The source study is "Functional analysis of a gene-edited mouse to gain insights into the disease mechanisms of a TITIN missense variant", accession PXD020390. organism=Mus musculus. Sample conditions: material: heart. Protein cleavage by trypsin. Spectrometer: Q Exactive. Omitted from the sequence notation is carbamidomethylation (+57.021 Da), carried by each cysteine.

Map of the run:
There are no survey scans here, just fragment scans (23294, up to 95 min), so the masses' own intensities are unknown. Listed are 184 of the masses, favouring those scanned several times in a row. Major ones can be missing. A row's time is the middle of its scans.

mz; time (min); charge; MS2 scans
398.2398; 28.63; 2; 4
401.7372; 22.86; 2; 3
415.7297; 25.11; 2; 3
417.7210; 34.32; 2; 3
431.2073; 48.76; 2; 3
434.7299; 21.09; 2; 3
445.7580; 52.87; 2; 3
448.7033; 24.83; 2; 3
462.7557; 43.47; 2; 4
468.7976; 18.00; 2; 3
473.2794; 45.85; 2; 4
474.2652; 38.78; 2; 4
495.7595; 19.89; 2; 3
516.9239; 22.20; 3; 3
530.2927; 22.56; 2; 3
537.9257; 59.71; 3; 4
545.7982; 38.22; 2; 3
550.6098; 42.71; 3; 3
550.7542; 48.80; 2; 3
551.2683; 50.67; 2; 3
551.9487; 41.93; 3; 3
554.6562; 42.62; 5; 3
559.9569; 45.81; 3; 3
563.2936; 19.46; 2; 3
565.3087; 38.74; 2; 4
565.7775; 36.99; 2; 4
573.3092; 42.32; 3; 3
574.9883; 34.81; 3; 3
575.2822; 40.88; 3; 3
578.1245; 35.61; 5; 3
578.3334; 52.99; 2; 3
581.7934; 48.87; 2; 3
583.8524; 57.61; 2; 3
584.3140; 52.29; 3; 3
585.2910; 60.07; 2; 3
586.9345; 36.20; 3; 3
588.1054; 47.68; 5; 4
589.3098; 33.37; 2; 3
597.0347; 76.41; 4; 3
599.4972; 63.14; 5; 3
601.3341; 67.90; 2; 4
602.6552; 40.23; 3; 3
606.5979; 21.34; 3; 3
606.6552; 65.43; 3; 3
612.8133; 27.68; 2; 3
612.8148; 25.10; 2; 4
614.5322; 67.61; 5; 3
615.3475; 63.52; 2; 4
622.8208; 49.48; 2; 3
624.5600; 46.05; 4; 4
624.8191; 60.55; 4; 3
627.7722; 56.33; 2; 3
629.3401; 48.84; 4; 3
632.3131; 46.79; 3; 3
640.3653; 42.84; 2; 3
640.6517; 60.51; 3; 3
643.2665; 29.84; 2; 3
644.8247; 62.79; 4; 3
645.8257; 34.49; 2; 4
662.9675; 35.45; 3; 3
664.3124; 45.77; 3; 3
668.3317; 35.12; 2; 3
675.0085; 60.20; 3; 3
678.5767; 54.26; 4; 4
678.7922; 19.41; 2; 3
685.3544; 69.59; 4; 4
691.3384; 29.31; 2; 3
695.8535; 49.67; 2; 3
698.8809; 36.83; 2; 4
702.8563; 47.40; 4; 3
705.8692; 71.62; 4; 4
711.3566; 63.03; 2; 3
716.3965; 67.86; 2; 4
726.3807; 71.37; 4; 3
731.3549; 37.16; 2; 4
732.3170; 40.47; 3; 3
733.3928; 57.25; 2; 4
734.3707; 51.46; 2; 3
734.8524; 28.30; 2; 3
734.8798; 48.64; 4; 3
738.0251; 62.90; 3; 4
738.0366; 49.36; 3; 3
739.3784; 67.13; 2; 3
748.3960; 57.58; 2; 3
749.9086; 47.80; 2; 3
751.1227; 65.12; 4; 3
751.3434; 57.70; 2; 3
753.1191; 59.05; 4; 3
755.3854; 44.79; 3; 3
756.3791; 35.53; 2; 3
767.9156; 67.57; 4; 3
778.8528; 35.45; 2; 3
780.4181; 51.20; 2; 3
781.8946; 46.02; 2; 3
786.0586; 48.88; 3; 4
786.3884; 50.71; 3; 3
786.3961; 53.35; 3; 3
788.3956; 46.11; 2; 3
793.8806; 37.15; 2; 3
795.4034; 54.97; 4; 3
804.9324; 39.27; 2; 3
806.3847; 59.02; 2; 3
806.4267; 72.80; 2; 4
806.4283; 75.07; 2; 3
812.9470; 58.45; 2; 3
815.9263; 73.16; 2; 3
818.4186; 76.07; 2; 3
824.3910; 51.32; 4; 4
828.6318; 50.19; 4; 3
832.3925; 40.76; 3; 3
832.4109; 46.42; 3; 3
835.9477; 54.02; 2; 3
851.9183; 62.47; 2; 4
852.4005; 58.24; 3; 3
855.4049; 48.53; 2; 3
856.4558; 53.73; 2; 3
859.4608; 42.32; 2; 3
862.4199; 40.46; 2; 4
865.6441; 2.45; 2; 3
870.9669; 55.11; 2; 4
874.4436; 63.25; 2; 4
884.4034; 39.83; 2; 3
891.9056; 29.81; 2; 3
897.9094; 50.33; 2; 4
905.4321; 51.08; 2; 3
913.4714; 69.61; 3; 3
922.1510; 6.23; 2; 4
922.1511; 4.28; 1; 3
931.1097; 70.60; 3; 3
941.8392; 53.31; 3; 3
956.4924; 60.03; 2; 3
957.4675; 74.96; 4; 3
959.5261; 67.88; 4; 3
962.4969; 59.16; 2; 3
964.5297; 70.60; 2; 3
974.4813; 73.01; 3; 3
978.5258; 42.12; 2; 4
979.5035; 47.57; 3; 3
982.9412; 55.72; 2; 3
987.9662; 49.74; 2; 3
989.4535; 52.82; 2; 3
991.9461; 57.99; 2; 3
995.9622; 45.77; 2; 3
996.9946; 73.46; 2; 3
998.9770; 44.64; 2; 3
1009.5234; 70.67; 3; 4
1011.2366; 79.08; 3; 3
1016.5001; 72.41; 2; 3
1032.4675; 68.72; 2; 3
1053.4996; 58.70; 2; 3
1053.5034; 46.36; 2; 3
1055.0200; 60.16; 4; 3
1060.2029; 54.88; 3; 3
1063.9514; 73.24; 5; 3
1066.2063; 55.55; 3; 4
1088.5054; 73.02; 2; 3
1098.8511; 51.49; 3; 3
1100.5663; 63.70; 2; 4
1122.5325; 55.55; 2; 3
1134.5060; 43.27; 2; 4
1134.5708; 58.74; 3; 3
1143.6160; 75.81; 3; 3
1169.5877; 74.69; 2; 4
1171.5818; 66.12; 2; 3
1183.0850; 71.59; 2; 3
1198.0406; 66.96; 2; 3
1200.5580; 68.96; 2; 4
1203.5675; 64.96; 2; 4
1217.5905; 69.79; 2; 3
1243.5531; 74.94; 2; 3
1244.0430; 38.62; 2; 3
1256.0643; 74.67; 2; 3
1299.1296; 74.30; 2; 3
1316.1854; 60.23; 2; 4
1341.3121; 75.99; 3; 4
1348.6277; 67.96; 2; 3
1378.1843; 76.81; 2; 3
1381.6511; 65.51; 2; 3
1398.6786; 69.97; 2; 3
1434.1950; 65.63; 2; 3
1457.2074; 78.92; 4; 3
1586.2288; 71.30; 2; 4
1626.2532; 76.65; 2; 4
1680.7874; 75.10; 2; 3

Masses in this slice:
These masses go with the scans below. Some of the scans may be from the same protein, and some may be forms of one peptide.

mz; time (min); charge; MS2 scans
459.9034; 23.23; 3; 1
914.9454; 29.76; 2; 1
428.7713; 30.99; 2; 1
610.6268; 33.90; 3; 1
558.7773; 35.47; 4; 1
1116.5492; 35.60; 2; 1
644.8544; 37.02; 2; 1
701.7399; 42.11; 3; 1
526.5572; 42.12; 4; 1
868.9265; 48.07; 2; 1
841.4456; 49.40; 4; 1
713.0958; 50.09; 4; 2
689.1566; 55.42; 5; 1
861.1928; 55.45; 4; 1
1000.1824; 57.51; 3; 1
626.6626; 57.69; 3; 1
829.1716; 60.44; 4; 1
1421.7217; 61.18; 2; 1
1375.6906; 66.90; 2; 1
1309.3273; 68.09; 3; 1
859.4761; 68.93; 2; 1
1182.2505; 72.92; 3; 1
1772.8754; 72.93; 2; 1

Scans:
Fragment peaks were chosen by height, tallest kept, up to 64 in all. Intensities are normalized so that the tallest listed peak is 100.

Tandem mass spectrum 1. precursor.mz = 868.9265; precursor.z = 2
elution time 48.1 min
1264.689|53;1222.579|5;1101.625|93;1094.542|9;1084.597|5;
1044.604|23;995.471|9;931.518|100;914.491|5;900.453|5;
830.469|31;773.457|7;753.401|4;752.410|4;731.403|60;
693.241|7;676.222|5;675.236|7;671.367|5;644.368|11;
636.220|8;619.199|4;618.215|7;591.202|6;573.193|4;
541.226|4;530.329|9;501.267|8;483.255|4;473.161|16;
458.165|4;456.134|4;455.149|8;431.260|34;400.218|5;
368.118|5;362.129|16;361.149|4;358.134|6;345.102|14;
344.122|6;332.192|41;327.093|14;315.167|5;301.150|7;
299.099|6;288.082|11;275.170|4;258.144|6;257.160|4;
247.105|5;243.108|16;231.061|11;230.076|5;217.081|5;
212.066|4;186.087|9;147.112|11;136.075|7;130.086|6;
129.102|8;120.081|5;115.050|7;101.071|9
Fragment matches: immonium Q 101.071, internal-GG 115.050, y_1-H2O 129.102, y_1-NH3 130.086, immonium Y 136.075, y_1 147.112, internal-GQ 186.087, internal-DGG 230.076, b_2 231.061, internal-GGQ 243.108, y_2-H2O 257.160, y_2-NH3 258.144, y_2 275.170, b_3 288.082, internal-VSN 301.150, y_3-NH3 315.167, b_4-H2O 327.093, y_3 332.192, b_4 345.102, internal-DGGQ 358.134, internal-VSNV 400.218, y_4 431.260, b_5-H2O 455.149, b_5-NH3 456.134, b_5 473.161, y_5 530.329, b_6-H2O 618.215, b_6-NH3 619.199, b_6 636.220, y_6 644.368, b_7-H2O 675.236, b_7-NH3 676.222, b_7 693.241, y_7 731.403, y_8 830.469, y_9-NH3 914.491, y_9 931.518, y_10 1044.604, y_11-NH3 1084.597, y_11 1101.625, y_12 1264.689
Interpretation: DDGGQYGITVSNVVGQK, 99%
Source protein: Titin (Ttn, A2ASS6)

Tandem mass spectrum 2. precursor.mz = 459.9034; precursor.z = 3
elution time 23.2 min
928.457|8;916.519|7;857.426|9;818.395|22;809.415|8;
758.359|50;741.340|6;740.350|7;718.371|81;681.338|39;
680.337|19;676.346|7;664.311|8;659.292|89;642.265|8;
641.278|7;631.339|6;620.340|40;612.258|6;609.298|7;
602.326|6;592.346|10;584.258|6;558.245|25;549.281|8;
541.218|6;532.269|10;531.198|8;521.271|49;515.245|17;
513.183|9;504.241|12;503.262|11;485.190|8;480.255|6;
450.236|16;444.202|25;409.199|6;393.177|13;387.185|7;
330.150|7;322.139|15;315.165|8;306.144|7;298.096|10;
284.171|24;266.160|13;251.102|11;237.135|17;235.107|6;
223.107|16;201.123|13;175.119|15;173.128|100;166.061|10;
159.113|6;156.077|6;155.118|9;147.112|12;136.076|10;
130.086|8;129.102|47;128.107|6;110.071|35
Fragment matches: immonium H 110.071, y_1-H2O 129.102, y_1-NH3 130.086, immonium Y 136.076, y_1 147.112, internal-VT-CO 173.128, internal-VT 201.123, internal-SY-CO 223.107, internal-YA 235.107, internal-SY 251.102, y_2-H2O 266.160, y_2 284.171, internal-CH 298.096, internal-YAA 306.144, internal-VTN 315.165, internal-SYA 322.139, y_5²⁺ 330.150, internal-SYAA 393.177, y_3 444.202, b_4 450.236, b_5-H2O 503.262, b_5-NH3 504.241, internal-TNCH 513.183, b_5 521.271, y_4-NH3 541.218, y_4 558.245, a_6 592.346, b_6-H2O 602.326, b_6 620.340, y_5-H2O 641.278, y_5-NH3 642.265, y_5 659.292, y_6-H2O 740.350, y_6-NH3 741.340, y_6 758.359, y_7 857.426, y_8 928.457
Interpretation: KSYAAVVTNCHK, 99%
Source protein: Titin (Ttn, A2ASS6)

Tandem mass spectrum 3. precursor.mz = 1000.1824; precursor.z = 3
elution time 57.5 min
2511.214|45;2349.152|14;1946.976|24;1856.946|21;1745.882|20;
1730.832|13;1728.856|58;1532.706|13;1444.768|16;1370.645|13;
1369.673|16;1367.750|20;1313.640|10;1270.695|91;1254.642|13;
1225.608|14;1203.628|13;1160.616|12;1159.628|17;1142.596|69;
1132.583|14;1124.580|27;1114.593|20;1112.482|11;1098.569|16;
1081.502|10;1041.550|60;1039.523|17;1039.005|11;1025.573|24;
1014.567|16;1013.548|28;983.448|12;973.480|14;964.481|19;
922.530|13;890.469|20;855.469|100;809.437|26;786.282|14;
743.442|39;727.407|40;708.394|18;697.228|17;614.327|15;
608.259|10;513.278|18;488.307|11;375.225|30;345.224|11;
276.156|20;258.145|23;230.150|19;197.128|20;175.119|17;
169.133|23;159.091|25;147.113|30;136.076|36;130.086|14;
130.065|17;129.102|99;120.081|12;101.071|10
Fragment matches: immonium Q 101.071, y_1-H2O 129.102, y_1-NH3 130.086, immonium Y 136.076, y_1 147.113, immonium W 159.091, internal-PV-CO 169.133, internal-PV 197.128, internal-TK 230.150, y_2-H2O 258.145, y_2 276.156, y_3 375.225, y_4 488.307, b_4 513.278, b_5 614.327, y_6 708.394, b_6 727.407, y_7 809.437, b_7 855.469, y_8 922.530, b_17-H2O²⁺ 964.481, b_17²⁺ 973.480, a_8 1013.548, b_18²⁺ 1039.005, b_8 1041.550, b_9-H2O 1124.580, b_9 1142.596, y_12 1254.642, b_10 1270.695, b_11 1367.750, y_13 1369.673, y_16 1728.856, y_17 1856.946, b_22 2511.214
Interpretation: RNEITLQWTKPVYDGGSMITGYIVEK, 99%
Source protein: Titin (Ttn, A2ASS6)

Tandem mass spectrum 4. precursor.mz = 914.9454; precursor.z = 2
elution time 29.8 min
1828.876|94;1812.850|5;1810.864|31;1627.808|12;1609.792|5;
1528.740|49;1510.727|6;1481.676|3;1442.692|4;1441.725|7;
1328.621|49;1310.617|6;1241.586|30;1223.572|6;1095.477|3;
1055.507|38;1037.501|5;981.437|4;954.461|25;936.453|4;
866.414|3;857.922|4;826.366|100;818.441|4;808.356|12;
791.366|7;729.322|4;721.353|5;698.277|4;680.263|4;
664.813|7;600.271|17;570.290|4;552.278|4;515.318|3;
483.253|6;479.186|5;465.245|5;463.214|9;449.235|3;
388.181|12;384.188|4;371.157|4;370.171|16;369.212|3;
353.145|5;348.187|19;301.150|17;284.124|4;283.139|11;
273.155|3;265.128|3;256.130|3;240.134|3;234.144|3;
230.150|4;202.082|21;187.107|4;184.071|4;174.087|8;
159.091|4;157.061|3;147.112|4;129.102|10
Fragment matches: y_1-H2O 129.102, y_1 147.112, immonium W 159.091, a_2 174.087, b_2-H2O 184.071, internal-SV 187.107, b_2 202.082, internal-TK 230.150, y_2 234.144, a_3 273.155, b_3-H2O 283.139, b_3-NH3 284.124, b_3 301.150, y_4 348.187, b_4-H2O 370.171, b_4-NH3 371.157, b_4 388.181, y_5 463.214, internal-PEHD 479.186, b_5-H2O 483.253, b_6-H2O 570.290, y_6 600.271, y_12²⁺ 664.813, y_13²⁺ 721.353, y_7 729.322, y_8-H2O 808.356, y_8 826.366, y_16²⁺ 857.922, y_9-H2O 936.453, y_9 954.461, y_10-H2O 1037.501, y_10 1055.507, y_11-H2O 1223.572, y_11 1241.586, y_12-H2O 1310.617, y_12 1328.621, y_14-H2O 1510.727, y_14 1528.740, y_15-H2O 1609.792, y_15 1627.808, precursor 1828.876
Interpretation: NSVSLSWTKPEHDGGSK, 99%
Source protein: Titin (Ttn, A2ASS6)

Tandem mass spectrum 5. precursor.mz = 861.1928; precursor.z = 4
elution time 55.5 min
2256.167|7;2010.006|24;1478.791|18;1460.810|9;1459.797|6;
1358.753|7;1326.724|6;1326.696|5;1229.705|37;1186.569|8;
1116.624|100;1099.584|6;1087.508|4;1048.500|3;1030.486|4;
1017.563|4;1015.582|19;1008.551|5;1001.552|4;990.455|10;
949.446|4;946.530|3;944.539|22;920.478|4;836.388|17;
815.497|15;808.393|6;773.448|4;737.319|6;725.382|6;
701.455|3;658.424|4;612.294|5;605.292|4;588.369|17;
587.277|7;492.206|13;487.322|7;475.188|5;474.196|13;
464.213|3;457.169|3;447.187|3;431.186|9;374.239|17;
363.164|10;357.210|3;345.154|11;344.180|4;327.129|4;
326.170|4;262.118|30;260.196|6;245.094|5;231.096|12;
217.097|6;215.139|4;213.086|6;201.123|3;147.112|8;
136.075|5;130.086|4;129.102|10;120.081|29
Fragment matches: y_1-H2O 129.102, y_1-NH3 130.086, y_1 147.112, y_5 658.424, b_8 737.319, y_6 773.448, a_9 808.393, b_9 836.388, b_11 990.455, y_8 1001.552, b_12 1087.508, b_13 1186.569, y_11 1326.724, y_19 2256.167
Interpretation: AGVGEHADVPGPVMVEEKLEAPDIDLDLELRK, 90%
Source protein: Titin (Ttn, A2ASS6)
Looks chimeric with: FNTEITAENLTINLK [z=2] - y_2 260.196, b_2 262.118, b_3 363.164, y_3 374.239, y_4 487.322, b_4 492.206, y_5 588.369, b_5 605.292, y_6 701.455, y_7 815.497, y_8 944.539, y_10 1116.624, y_11 1229.705, y_12 1358.753, y_13 1459.797

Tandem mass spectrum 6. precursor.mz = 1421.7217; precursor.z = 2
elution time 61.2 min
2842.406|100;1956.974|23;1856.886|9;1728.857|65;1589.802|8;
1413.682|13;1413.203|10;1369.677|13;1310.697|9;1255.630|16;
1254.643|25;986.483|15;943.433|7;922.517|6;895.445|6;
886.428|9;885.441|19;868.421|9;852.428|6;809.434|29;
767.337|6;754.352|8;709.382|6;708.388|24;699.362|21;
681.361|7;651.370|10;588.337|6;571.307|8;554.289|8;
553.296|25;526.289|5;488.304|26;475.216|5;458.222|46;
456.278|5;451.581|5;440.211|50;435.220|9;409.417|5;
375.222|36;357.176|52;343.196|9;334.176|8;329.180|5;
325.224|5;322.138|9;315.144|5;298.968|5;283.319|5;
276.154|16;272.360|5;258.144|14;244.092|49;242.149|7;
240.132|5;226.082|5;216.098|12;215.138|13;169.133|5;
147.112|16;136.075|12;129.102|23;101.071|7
Compared with scan 3, the neutral mass is about 156.10 Da lighter. Recurring here: scan 3's y_3, y_4, y_6, y_7, y_8, y_12, y_13 and y_16. Moved by the same mass: scan 3's b_4 to 357.176 (b_3 here), b_5 to 458.222 (b_4 here), b_6 to 571.307 (b_5 here), b_7 to 699.362 (b_6 here), b_8 to 885.441 (b_7 here).
Fragment matches: immonium Q 101.071, y_1-H2O 129.102, immonium Y 136.075, y_1 147.112, internal-IT 215.138, a_2 216.098, b_2-H2O 226.082, internal-LQ 242.149, b_2 244.092, y_2-H2O 258.144, y_2 276.154, internal-QW 315.144, internal-TGY 322.138, internal-KPV 325.224, a_3 329.180, internal-GYI 334.176, internal-TLQ 343.196, b_3 357.176, y_3 375.222, internal-ITGY 435.220, b_4-H2O 440.211, internal-ITLQ 456.278, b_4 458.222, internal-PVYD 475.216, y_4 488.304, b_5-H2O 553.296, b_5 571.307, y_5 651.370, b_6-H2O 681.361, b_6 699.362, y_6 708.388, y_7 809.434, b_7-NH3 868.421, b_7 885.441, b_16-H2O²⁺ 886.428, b_16²⁺ 895.445, y_8 922.517, b_8 986.483, y_12 1254.643, b_11 1310.697, y_13 1369.677, precursor-NH3²⁺ 1413.203, y_16 1728.857, precursor 2842.406
Interpretation: NEITLQWTKPVYDGGSMITGYIVEK, 99%
Source protein: Titin (Ttn, A2ASS6)

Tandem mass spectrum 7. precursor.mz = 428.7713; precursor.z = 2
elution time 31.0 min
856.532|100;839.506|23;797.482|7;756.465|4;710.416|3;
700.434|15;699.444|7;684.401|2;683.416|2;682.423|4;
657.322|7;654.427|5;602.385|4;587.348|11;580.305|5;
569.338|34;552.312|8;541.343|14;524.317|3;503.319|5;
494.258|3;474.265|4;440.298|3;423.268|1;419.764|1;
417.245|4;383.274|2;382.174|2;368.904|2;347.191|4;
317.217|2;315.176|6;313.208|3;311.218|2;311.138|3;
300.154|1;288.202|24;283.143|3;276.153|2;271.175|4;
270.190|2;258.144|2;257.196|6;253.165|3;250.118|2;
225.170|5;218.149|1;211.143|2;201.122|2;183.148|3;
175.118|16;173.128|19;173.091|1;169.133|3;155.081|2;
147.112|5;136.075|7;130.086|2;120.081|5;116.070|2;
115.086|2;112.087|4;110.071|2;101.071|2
Fragment matches: immonium R-NH3 112.087, y_1 175.118, b_2-NH3 253.165, b_2 270.190, y_2-NH3 271.175, y_2 288.202, internal-IGE 300.154, b_3 383.274, y_3 417.245, precursor-H2O²⁺ 419.764, b_4-NH3 423.268, b_4 440.298, y_4 474.265, a_5 541.343, b_5-NH3 552.312, b_5 569.338, y_5 587.348, a_6 654.427, b_6 682.423, y_6 700.434, precursor 856.532
Interpretation: RLIGELR, 99%
Source protein: Titin (Ttn, A2ASS6)

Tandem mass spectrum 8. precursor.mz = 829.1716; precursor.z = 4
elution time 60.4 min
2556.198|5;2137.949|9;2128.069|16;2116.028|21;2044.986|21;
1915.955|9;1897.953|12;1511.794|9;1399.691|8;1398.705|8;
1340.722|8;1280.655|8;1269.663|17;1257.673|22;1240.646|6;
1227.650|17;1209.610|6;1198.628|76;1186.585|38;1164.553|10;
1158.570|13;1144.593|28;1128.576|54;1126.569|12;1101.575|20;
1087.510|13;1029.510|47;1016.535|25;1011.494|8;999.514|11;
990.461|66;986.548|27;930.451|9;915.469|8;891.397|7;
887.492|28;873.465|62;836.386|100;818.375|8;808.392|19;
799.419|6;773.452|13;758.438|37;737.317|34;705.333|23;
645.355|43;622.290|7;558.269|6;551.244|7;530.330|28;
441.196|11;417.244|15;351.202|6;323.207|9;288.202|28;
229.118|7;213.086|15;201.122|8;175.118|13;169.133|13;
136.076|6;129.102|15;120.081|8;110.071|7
Compared with scan 5, the neutral mass is about 128.08 Da lighter. Recurring here: scan 5's b_8, b_9, b_11, b_12 and b_13. Shifted by that mass: scan 5's y_5 to 530.330 (y_4 here), y_6 to 645.355 (y_5 here), y_8 to 873.465 (y_7 here), y_11 to 1198.628 (y_10 here), y_19 to 2128.069 (y_18 here).
Fragment matches: immonium H 110.071, y_1 175.118, internal-VE-CO 201.122, internal-PD 213.086, internal-VE 229.118, y_2 288.202, internal-VPGP 351.202, y_3 417.244, internal-PDID 441.196, y_4 530.330, b_7 622.290, y_5 645.355, b_8 737.317, y_6 758.438, a_9 808.392, b_9-H2O 818.375, b_9 836.386, y_7 873.465, y_8 986.548, b_11 990.461, y_28³⁺ 1029.510, b_12 1087.510, y_9 1101.575, b_23²⁺ 1164.553, b_13 1186.585, y_10 1198.628, y_11 1269.663, y_23-NH3²⁺ 1280.655, y_12 1398.705, y_13 1511.794, y_16 1897.953, b_19 1915.955, b_20 2044.986, b_21 2116.028, y_18 2128.069, b_25 2556.198
Interpretation: AGVGEHADVPGPVMVEEKLEAPDIDLDLELR, 99%
Source protein: Titin (Ttn, A2ASS6)
Looks chimeric with: SVYAHFPINVVIQENGSLVEIR [z=3] - b_5 558.269, b_6 705.333, y_7 773.452, y_8 887.492, b_8 915.469, y_9 1016.535, b_10 1128.576, y_10 1144.593, b_11 1227.650, y_11 1257.673, b_12 1340.722

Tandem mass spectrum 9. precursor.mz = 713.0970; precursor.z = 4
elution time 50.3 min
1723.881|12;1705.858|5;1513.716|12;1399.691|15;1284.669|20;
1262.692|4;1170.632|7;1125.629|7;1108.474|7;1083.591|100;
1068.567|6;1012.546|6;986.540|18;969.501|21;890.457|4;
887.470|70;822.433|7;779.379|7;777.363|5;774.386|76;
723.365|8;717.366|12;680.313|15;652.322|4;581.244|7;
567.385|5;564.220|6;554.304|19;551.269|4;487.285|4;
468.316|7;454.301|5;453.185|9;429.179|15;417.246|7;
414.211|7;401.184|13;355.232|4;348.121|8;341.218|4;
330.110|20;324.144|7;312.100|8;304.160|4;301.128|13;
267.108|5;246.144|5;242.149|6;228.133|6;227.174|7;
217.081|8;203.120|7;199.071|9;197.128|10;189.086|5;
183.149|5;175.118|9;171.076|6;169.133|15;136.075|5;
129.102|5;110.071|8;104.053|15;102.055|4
Fragment matches: a_1 102.055, immonium M 104.053, immonium H 110.071, immonium Y 136.075, internal-PV-CO 169.133, y_1 175.118, a_2 189.086, internal-PV 197.128, b_2-H2O 199.071, b_2 217.081, internal-VQ 228.133, internal-HE 267.108, internal-YH 301.128, y_2 304.160, internal-WH 324.144, b_3-H2O 330.110, b_3 348.121, internal-VQW 414.211, y_3 417.246, b_4-H2O 429.179, internal-WHE 453.185, internal-VQWH 551.269, y_4 554.304, internal-QWHE 581.244, y_5 717.366, y_6 774.386, y_7 887.470, y_8 986.540, y_9 1083.591, b_9-H2O 1108.474, y_10 1170.632, y_12 1284.669, y_13 1399.691, y_16-H2O 1705.858, y_16 1723.881
Interpretation: ESMVVQWHEPINN[+0.9840]GGSPVIGYHLER, 95%
Source protein: Titin (Ttn, A2ASS6)

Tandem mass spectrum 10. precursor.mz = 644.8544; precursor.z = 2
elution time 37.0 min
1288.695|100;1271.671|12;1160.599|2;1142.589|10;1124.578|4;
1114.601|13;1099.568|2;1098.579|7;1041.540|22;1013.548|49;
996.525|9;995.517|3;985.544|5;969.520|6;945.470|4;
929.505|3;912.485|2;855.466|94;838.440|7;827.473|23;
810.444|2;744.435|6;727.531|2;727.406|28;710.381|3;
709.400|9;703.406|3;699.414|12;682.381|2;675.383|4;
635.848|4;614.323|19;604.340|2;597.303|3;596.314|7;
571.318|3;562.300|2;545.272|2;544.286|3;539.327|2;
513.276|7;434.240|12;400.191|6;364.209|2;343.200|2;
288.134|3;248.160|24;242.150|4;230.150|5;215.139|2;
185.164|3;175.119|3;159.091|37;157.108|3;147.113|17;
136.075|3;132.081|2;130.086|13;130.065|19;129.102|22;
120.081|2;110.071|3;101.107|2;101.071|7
Compared with scan 3, the neutral mass is about 1709.83 Da lighter. Recurring here: that scan's b_4, b_5, b_6, b_7, b_8, b_9 and y_1.
Fragment matches: immonium Q 101.071, immonium K 101.107, y_1-H2O 129.102, y_1-NH3 130.086, y_1 147.113, immonium W 159.091, internal-IT 215.139, y_2-H2O 230.150, internal-LQ 242.150, y_2 248.160, internal-WT 288.134, b_6²⁺ 364.209, b_3 400.191, y_3 434.240, b_4 513.276, y_4-H2O 544.286, y_4-NH3 545.272, y_4 562.300, b_5-H2O 596.314, b_5-NH3 597.303, b_5 614.323, precursor-H2O²⁺ 635.848, y_5 675.383, a_6 699.414, b_6-H2O 709.400, b_6-NH3 710.381, b_6 727.406, a_7 827.473, b_7-NH3 838.440, b_7 855.466, a_8 1013.548, b_8 1041.540, y_9-H2O 1114.601, b_9-H2O 1124.578, b_9 1142.589, precursor 1288.695
Interpretation: RNEITLQWTK, 99%
Source protein: Titin (Ttn, A2ASS6)

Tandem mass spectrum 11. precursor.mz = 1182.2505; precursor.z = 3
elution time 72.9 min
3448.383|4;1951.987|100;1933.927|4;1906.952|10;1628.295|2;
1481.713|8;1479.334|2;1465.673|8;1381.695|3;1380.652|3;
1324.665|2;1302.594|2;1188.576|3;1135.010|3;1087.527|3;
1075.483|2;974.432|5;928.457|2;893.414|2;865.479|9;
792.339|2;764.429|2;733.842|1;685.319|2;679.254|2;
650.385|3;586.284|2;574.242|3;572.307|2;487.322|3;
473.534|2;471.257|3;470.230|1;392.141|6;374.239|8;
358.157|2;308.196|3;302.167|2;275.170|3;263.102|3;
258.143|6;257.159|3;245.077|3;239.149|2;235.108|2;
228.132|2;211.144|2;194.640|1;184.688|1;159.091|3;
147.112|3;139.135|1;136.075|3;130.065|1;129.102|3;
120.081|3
Fragment matches: immonium F 120.081, y_1-H2O 129.102, immonium Y 136.075, y_1 147.112, immonium W 159.091, internal-PL 211.144, internal-VQ 228.132, a_2 235.108, internal-DE 245.077, y_2-H2O 257.159, y_2-NH3 258.143, b_2 263.102, y_2 275.170, internal-SIT 302.167, internal-PPL 308.196, internal-DEI 358.157, y_3 374.239, b_3 392.141, internal-PPLY 471.257, y_4 487.322, internal-PPLYT 572.307, b_5-H2O 574.242, y_5 650.385, y_6 764.429, b_7 792.339, y_7 865.479, b_10-H2O 1075.483, b_11-H2O 1188.576, y_23-H2O²⁺ 1324.665, y_17 1951.987
Interpretation: FDEISAESITLSWNPPLYTGGCQITNYIVQK, 90%
Source protein: Titin (Ttn, A2ASS6)

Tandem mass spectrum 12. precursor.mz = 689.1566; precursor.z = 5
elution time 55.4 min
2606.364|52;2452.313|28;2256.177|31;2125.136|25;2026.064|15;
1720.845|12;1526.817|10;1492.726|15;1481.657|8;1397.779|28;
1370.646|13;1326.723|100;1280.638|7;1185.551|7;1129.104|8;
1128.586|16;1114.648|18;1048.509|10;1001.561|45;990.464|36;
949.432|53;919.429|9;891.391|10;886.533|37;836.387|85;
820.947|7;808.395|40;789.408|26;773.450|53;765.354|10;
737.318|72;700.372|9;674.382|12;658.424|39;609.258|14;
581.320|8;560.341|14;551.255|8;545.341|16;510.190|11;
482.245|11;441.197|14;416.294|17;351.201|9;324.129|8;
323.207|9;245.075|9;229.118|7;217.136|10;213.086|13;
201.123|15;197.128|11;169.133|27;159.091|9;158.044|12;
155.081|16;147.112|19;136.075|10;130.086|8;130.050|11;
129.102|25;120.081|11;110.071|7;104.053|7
The same neutral mass as scan 5, in a different charge state and at about the same time. Recurring here: that scan's b_9, b_11, y_1, y_5, y_6, y_8, y_11 and y_19.
Fragment matches: immonium M 104.053, immonium H 110.071, y_1-H2O 129.102, y_1-NH3 130.086, y_1 147.112, internal-PG 155.081, internal-VP-CO 169.133, internal-VP 197.128, internal-VE-CO 201.123, internal-PD 213.086, internal-VE 229.118, internal-GEH 324.129, internal-VPGP 351.201, y_3 416.294, internal-PDID 441.197, internal-PGPVM 482.245, y_4 545.341, b_6 551.255, y_5 658.424, b_8 737.318, y_6 773.450, a_9 808.395, b_9 836.387, y_7 886.533, b_11 990.464, y_8 1001.561, y_9 1114.648, y_19²⁺ 1128.586, y_11 1326.723, y_13 1526.817, y_17 2026.064, y_18 2125.136, y_19 2256.177, y_21 2452.313, y_23 2606.364
Interpretation: AGVGEHADVPGPVMVEEKLEAPDIDLDLELRK, 99%
Source protein: Titin (Ttn, A2ASS6)

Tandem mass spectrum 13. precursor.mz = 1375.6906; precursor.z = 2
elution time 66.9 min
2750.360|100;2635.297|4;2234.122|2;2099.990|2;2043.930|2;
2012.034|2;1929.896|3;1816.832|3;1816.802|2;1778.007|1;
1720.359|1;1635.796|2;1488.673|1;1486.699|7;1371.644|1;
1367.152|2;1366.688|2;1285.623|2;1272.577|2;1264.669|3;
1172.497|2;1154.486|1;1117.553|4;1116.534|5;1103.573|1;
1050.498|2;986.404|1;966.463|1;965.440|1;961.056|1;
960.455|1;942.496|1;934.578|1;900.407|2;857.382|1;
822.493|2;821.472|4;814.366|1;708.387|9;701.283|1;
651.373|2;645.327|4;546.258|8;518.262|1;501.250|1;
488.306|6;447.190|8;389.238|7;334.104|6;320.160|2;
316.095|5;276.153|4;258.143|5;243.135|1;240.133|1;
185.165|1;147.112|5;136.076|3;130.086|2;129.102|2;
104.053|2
Fragment matches: immonium M 104.053, y_1-H2O 129.102, y_1-NH3 130.086, immonium Y 136.076, y_1 147.112, internal-EI 243.135, y_2-H2O 258.143, y_2 276.153, b_3-H2O 316.095, internal-GYV 320.160, b_3 334.104, y_3 389.238, b_4 447.190, y_4 488.306, a_5 518.262, b_5 546.258, b_6 645.327, y_5 651.373, y_6 708.387, y_7 821.472, b_17-NH3²⁺ 900.407, y_8 934.578, b_8 960.455, b_18²⁺ 965.440, b_20²⁺ 1050.498, b_9 1116.534, y_12 1264.669, precursor-H2O²⁺ 1366.688, precursor-NH3²⁺ 1367.152, b_13 1486.699, b_17 1816.832, b_18 1929.896, b_20 2099.990, y_24 2635.297, precursor 2750.360
Interpretation: DSMIVVWERPASDGGSEILGYVLEK, 99%
Source protein: Titin (Ttn, A2ASS6)

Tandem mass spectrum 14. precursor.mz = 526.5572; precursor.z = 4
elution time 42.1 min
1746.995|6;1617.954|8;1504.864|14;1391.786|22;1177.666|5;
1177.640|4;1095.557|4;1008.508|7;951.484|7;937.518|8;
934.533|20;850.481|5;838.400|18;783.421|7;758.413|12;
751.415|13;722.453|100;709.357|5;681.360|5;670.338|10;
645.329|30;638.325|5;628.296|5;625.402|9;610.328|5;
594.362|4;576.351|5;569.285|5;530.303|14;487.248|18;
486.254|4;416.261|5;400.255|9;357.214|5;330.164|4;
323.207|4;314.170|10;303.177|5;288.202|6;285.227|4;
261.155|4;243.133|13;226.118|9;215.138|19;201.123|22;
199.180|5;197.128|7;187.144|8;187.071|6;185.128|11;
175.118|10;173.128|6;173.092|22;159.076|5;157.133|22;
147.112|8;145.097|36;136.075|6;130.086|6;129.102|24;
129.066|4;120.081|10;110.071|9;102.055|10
Fragment matches: immonium E 102.055, y_1-H2O 129.102, y_1-NH3 130.086, a_2 145.097, y_1 147.112, b_2 173.092, b_3-H2O 226.118, internal-AIE 314.170, internal-PPK 323.207, internal-TLD 330.164, b_4 357.214, y_4 400.255, b_5 486.254, internal-PPKGPV 576.351, y_6 625.402, y_7 722.453, y_9 934.533, y_13 1391.786, y_14 1504.864, y_15 1617.954, y_16 1746.995
Interpretation: TAAIEIITLDKPDPPKGPVK, 99%
Source protein: Titin (Ttn, A2ASS6)

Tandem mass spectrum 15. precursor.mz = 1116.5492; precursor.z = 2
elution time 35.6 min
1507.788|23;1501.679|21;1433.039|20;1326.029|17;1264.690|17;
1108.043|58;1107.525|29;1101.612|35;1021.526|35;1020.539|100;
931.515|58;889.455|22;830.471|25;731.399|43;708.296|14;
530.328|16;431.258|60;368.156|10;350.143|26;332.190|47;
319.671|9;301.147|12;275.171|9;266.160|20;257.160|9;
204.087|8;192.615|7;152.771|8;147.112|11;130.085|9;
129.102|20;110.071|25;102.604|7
Compared with scan 1, the neutral mass is about 495.25 Da heavier. The peaks in common include scan 1's y_3, y_4, y_5, y_7, y_8, y_9, y_11 and y_12.
Fragment matches: immonium H 110.071, y_1-H2O 129.102, y_1-NH3 130.085, y_1 147.112, y_2-H2O 257.160, internal-HK 266.160, y_2 275.171, internal-VSN 301.147, y_3 332.190, b_3-H2O 350.143, b_3 368.156, y_4 431.258, y_5 530.328, b_6-H2O 708.296, y_7 731.399, y_8 830.471, y_9 931.515, y_11 1101.612, precursor-H2O²⁺ 1107.525, precursor-NH3²⁺ 1108.043, y_12 1264.690, b_14 1501.679
Interpretation: ETHKDDGGQYGITVSNVVGQK, 99%
Source protein: Titin (Ttn, A2ASS6)

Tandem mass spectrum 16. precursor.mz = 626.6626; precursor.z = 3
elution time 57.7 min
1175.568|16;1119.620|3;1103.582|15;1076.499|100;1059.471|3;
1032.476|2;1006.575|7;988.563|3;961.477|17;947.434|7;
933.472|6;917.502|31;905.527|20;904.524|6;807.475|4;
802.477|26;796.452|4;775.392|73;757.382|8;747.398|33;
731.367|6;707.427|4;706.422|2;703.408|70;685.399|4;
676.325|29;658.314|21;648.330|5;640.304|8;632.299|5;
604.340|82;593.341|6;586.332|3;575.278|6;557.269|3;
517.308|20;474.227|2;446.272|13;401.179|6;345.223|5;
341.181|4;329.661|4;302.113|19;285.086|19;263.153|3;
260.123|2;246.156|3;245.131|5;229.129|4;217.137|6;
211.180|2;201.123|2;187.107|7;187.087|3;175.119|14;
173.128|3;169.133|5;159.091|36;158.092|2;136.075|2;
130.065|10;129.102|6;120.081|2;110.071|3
Fragment matches: y_1-NH3 158.092, immonium W 159.091, internal-TV-CO 173.128, y_1 175.119, internal-VS 187.107, internal-TV 201.123, y_2-NH3 229.129, y_2 246.156, internal-SAT 260.123, internal-WD 302.113, b_6-H2O²⁺ 329.661, y_3 345.223, internal-VWD 401.179, y_4 446.272, b_4 474.227, y_5 517.308, b_5-H2O 557.269, b_5 575.278, y_6-H2O 586.332, y_6 604.340, a_6 648.330, b_6-H2O 658.314, b_6 676.325, y_7-H2O 685.399, y_7 703.408, a_7 747.398, b_7-H2O 757.382, b_7 775.392, y_8 802.477, y_9 917.502, a_8 933.472, b_8 961.477, b_9-NH3 1059.471, b_9 1076.499, y_10 1103.582, b_10 1175.568
Interpretation: RDTTTTVWDVVSATVAR, 99%
Source protein: Titin (Ttn, A2ASS6)

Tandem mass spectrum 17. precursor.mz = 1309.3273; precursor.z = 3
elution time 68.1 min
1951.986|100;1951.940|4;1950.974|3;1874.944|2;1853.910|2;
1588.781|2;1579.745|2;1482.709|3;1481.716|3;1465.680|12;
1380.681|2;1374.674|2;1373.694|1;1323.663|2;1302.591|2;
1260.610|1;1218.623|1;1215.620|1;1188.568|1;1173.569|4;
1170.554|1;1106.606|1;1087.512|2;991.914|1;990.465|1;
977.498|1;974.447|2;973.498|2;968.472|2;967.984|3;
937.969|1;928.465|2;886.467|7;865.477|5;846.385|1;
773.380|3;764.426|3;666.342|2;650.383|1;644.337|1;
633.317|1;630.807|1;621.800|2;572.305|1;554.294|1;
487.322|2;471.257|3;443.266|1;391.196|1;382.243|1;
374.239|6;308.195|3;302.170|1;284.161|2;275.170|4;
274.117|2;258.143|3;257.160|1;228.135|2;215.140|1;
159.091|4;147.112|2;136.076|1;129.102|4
Against scan 11, the neutral mass is about 381.23 Da heavier. Shared peaks include that scan's y_1, y_2, y_3, y_4, y_5, y_6, y_7 and y_17. Shifted by that mass: scan 11's b_2 to 644.337 (b_6 here), b_3 to 773.380 (b_7 here), b_7 to 1173.569 (b_11 here).
Fragment matches: y_1-H2O 129.102, immonium Y 136.076, y_1 147.112, immonium W 159.091, internal-IT 215.140, internal-VQ 228.135, y_2-H2O 257.160, y_2-NH3 258.143, internal-SW 274.117, y_2 275.170, internal-SIT-H2O 284.161, internal-SIT 302.170, internal-PPL 308.195, y_3 374.239, b_4 382.243, internal-KFD 391.196, internal-PPLY 471.257, y_4 487.322, internal-PPLYT 572.305, b_12-H2O²⁺ 621.800, b_12²⁺ 630.807, b_6 644.337, y_5 650.383, y_6 764.426, b_7 773.380, y_7 865.477, b_8 886.467, y_17-NH3²⁺ 967.984, b_9 973.498, y_9 1106.606, b_11 1173.569, b_12 1260.610, y_11 1323.663, b_13 1373.694, y_12 1380.681, y_17 1951.986
Interpretation: GPVKFDEISAESITLSWNPPLYTGGCQITNYIVQK, 99%
Source protein: Titin (Ttn, A2ASS6)

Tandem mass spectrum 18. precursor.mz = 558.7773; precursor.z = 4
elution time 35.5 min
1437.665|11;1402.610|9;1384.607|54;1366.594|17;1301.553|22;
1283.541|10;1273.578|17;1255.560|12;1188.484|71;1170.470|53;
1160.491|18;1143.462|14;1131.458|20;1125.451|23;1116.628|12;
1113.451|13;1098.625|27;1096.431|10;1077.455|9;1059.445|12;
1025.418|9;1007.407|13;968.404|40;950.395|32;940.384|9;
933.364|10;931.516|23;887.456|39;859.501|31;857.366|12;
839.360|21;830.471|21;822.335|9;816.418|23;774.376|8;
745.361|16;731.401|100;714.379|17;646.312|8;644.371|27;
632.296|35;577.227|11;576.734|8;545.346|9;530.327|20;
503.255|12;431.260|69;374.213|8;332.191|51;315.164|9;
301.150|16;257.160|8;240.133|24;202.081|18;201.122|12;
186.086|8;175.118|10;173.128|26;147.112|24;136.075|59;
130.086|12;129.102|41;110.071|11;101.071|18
Same neutral mass as scan 15, in a different charge state and at about the same time. The peaks in common include that scan's y_1, y_3, y_4, y_5, y_7, y_8 and y_9.
Fragment matches: immonium Q 101.071, immonium H 110.071, y_1-H2O 129.102, y_1-NH3 130.086, immonium Y 136.075, y_1 147.112, internal-TV-CO 173.128, internal-GQ 186.086, internal-TV 201.122, internal-SN 202.081, internal-VSN 301.150, y_3-NH3 315.164, y_3 332.191, y_4 431.260, y_5 530.327, y_6 644.371, y_7-NH3 714.379, y_7 731.401, b_8-H2O 822.335, y_8 830.471, y_9 931.516, b_9-H2O 950.395, b_9 968.404, b_10-H2O 1113.451, b_10 1131.458, a_11 1160.491, b_11-H2O 1170.470, b_11 1188.484, b_13-H2O 1384.607, b_13 1402.610
Interpretation: ETHKDDGGQYGITVSNVVGQK, 99%
Source protein: Titin (Ttn, A2ASS6)
Looks chimeric with: QKAETVQAALEEAQR [z=3] - y_1 175.118, b_2 257.160, y_3 374.213, y_4 503.255, y_5 632.296, y_7 816.418, y_8 887.456

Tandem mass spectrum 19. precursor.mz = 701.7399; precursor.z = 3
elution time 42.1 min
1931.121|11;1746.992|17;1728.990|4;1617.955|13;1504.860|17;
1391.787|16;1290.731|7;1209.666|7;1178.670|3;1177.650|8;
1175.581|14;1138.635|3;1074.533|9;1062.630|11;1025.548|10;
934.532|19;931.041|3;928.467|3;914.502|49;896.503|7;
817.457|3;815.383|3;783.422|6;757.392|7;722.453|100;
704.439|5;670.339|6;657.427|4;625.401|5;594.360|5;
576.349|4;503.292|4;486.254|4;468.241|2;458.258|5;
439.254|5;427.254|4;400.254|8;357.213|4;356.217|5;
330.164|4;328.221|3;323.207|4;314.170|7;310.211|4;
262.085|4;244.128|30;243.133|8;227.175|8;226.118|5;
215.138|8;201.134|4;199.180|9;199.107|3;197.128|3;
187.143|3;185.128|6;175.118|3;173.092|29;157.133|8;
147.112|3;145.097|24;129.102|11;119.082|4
The same neutral mass as scan 14, in a different charge state and at about the same time. Recurring here: scan 14's y_4, y_6, y_7, y_9, y_13, y_14, y_15 and y_16.
Fragment matches: y_1-H2O 129.102, a_2 145.097, y_1 147.112, internal-AI-CO 157.133, b_2 173.092, internal-AI 185.128, internal-IT-CO 187.143, internal-PV 197.128, internal-II-CO 199.180, internal-IT 215.138, b_3-H2O 226.118, internal-II 227.175, internal-IE 243.133, b_3 244.128, internal-IIT-H2O 310.211, internal-AIE 314.170, internal-PPK 323.207, internal-IIT 328.221, internal-TLD 330.164, internal-IEI 356.217, b_4 357.213, y_4 400.254, internal-AIEI 427.254, a_5 458.258, b_5-H2O 468.241, b_5 486.254, internal-PPKGPV 576.349, y_6 625.401, y_7 722.453, y_9 934.532, y_10 1062.630, y_11 1177.650, y_12 1290.731, y_13 1391.787, y_14 1504.860, y_15 1617.955, y_16-H2O 1728.990, y_16 1746.992, y_18 1931.121
Interpretation: TAAIEIITLDKPDPPKGPVK, 99%
Source protein: Titin (Ttn, A2ASS6)

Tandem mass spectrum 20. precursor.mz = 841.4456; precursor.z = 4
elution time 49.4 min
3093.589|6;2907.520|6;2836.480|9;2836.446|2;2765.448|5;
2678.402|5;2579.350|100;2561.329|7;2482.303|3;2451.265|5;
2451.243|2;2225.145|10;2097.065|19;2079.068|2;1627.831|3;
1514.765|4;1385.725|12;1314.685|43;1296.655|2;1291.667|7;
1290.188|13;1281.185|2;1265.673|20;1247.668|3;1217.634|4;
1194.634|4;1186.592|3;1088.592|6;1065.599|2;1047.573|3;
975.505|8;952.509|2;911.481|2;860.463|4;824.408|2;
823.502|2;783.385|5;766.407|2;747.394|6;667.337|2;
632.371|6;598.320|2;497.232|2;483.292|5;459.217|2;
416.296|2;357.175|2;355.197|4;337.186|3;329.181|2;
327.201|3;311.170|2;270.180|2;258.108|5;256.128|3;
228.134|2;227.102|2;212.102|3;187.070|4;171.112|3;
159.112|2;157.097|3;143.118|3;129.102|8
Fragment matches: a_2 129.102, internal-GL-CO 143.118, b_2 157.097, internal-GL 171.112, internal-GE 187.070, internal-PE 227.102, internal-GLG 228.134, internal-PGT 256.128, internal-GEA 258.108, b_3 270.180, b_4 327.201, internal-AASV 329.181, internal-KPE-H2O 337.186, internal-KPE 355.197, internal-GLGE 357.175, y_3 416.296, internal-PGTVK 483.292, b_7 598.320, y_5 632.371, y_17³⁺ 667.337, y_6 747.394, b_9-H2O 766.407, y_8 975.505, y_9 1088.592, b_24²⁺ 1194.634, y_10 1217.634, y_23²⁺ 1290.188, y_11 1314.685, y_12 1385.725, y_13 1514.765, y_18-H2O 2079.068, y_18 2097.065, y_19 2225.145, y_22 2482.303, y_23-H2O 2561.329, y_23 2579.350, y_24 2678.402, y_25 2765.448, y_26 2836.480, y_27 2907.520, y_29 3093.589
Interpretation: VGLGEAASVPGTVKPEDKLEAPELDLDSELRK, 99%
Source protein: Titin (Ttn, A2ASS6)

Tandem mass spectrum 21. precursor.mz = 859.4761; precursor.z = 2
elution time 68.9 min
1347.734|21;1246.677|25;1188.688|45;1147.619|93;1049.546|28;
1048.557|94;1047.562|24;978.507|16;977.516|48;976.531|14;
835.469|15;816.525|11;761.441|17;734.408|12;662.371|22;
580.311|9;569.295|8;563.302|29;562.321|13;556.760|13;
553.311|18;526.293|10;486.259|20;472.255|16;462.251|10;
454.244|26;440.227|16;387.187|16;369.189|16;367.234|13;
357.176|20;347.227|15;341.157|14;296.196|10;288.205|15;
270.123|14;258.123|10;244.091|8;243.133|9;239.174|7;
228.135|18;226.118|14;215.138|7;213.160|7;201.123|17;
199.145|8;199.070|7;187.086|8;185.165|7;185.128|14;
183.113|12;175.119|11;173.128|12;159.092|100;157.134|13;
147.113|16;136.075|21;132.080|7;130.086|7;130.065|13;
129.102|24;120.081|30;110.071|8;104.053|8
Fragment matches: y_1-H2O 129.102, y_1-NH3 130.086, y_1 147.113, a_2 157.134, immonium W 159.092, internal-TV-CO 173.128, internal-TV-H2O 183.113, b_2 185.128, internal-VV 199.145, internal-TV 201.123, internal-AW 258.123, y_3 347.227, internal-VASE 387.187, b_4-H2O 454.244, y_4 462.251, b_4 472.255, b_5-H2O 553.311, y_5 563.302, y_6 662.371, y_7 761.441, y_9 977.516, y_10 1048.557, y_11 1147.619, y_12 1246.677, y_13 1347.734
Interpretation: LAWTVVASEVVTN[+0.9840]SLK, 99%
Source protein: Titin (Ttn, A2ASS6)

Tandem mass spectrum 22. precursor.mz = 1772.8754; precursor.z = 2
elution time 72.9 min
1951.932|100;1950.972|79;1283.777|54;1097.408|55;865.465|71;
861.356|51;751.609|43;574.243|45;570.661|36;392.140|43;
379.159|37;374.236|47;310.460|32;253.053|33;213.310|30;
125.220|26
The same neutral mass as scan 11, in a different charge state and at about the same time. Recurring here: that scan's b_3, y_3 and y_7.
Fragment matches: y_3 374.236, internal-TNY 379.159, b_3 392.140, b_5-H2O 574.243, b_8-H2O 861.356, y_7 865.465
Interpretation: FDEISAESITLSWNPPLYTGGCQITNYIVQK, 60%
Source protein: Titin (Ttn, A2ASS6), if the peptide is right

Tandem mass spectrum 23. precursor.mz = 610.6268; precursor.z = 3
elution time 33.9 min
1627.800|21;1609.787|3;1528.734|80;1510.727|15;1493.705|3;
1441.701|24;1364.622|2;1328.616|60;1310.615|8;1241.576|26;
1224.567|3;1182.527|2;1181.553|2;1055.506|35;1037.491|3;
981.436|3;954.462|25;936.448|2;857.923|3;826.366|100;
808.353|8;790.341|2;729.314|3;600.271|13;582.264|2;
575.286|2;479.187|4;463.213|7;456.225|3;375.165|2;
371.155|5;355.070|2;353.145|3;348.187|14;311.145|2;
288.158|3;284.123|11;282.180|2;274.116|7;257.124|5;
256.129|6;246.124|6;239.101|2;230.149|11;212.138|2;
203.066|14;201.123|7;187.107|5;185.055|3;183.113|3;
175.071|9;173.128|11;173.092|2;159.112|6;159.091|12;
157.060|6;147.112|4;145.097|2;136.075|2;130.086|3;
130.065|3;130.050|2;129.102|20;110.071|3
Relative to scan 4, the neutral mass is about 0.98 Da heavier. Shared peaks include scan 4's y_8, y_9, y_10, y_11, y_12, y_14, y_15 and y_16²⁺. Shifted by that mass: that scan's b_2 to 203.066.
Fragment matches: immonium H 110.071, y_1-H2O 129.102, y_1-NH3 130.086, y_1 147.112, immonium W 159.091, internal-SV-CO 159.112, internal-SL-CO 173.128, a_2 175.071, internal-SL-H2O 183.113, b_2-H2O 185.055, internal-SV 187.107, internal-SL 201.123, b_2 203.066, internal-TK-H2O 212.138, internal-TK 230.149, internal-SW-CO 246.124, internal-SW 274.116, b_3-H2O 284.123, y_4 348.187, b_4-H2O 371.155, internal-SWT 375.165, y_5 463.213, internal-PEHD 479.187, y_6-H2O 582.264, y_6 600.271, y_7 729.314, y_8-H2O 808.353, y_8 826.366, y_16²⁺ 857.923, y_9-H2O 936.448, y_9 954.462, y_10-H2O 1037.491, y_10 1055.506, y_11-NH3 1224.567, y_11 1241.576, y_12-H2O 1310.615, y_12 1328.616, y_13 1441.701, y_14-H2O 1510.727, y_14 1528.734, y_15-H2O 1609.787, y_15 1627.800
Interpretation: N[+0.9840]SVSLSWTKPEHDGGSK, 98%
Source protein: Titin (Ttn, A2ASS6)

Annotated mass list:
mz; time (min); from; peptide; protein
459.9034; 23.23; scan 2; KSYAAVVTNCHK; Ttn
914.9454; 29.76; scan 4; NSVSLSWTKPEHDGGSK; Ttn
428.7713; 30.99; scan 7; RLIGELR; Ttn
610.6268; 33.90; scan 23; N[+0.9840]SVSLSWTKPEHDGGSK; Ttn
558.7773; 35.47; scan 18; ETHKDDGGQYGITVSNVVGQK; Ttn
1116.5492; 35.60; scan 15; ETHKDDGGQYGITVSNVVGQK; Ttn
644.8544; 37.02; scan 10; RNEITLQWTK; Ttn
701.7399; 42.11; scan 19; TAAIEIITLDKPDPPKGPVK; Ttn
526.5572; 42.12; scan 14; TAAIEIITLDKPDPPKGPVK; Ttn
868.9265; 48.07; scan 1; DDGGQYGITVSNVVGQK; Ttn
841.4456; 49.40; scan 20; VGLGEAASVPGTVKPEDKLEAPELDLDSELRK; Ttn
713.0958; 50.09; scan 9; ESMVVQWHEPINN[+0.9840]GGSPVIGYHLER; Ttn
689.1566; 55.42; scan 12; AGVGEHADVPGPVMVEEKLEAPDIDLDLELRK; Ttn
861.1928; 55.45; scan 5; AGVGEHADVPGPVMVEEKLEAPDIDLDLELRK; Ttn
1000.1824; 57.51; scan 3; RNEITLQWTKPVYDGGSMITGYIVEK; Ttn
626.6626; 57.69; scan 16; RDTTTTVWDVVSATVAR; Ttn
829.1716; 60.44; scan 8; AGVGEHADVPGPVMVEEKLEAPDIDLDLELR; Ttn
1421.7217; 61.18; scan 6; NEITLQWTKPVYDGGSMITGYIVEK; Ttn
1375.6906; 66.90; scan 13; DSMIVVWERPASDGGSEILGYVLEK; Ttn
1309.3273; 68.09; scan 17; GPVKFDEISAESITLSWNPPLYTGGCQITNYIVQK; Ttn
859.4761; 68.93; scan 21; LAWTVVASEVVTN[+0.9840]SLK; Ttn
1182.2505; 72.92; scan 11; FDEISAESITLSWNPPLYTGGCQITNYIVQK; Ttn
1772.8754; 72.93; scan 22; FDEISAESITLSWNPPLYTGGCQITNYIVQK (uncertain); Ttn, if the peptide is right

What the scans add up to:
- Scans 1, 2, 3, 4, 5, 6, 7, 8, 9, 10, 11, 12, 13, 14, 15, 16, 17, 18, 19, 20, 21 and 23: 18 peptides of Titin (Ttn, A2ASS6). These scans cover residues 24540-24564, 24578-24584, 24708-24739, 24867-24878, 24934-24950, 25080-25168, 25226-25250, 25323-25348, 25553-25568 and 25790-25821 of its 35213 residues. Scan 22 may belong here too.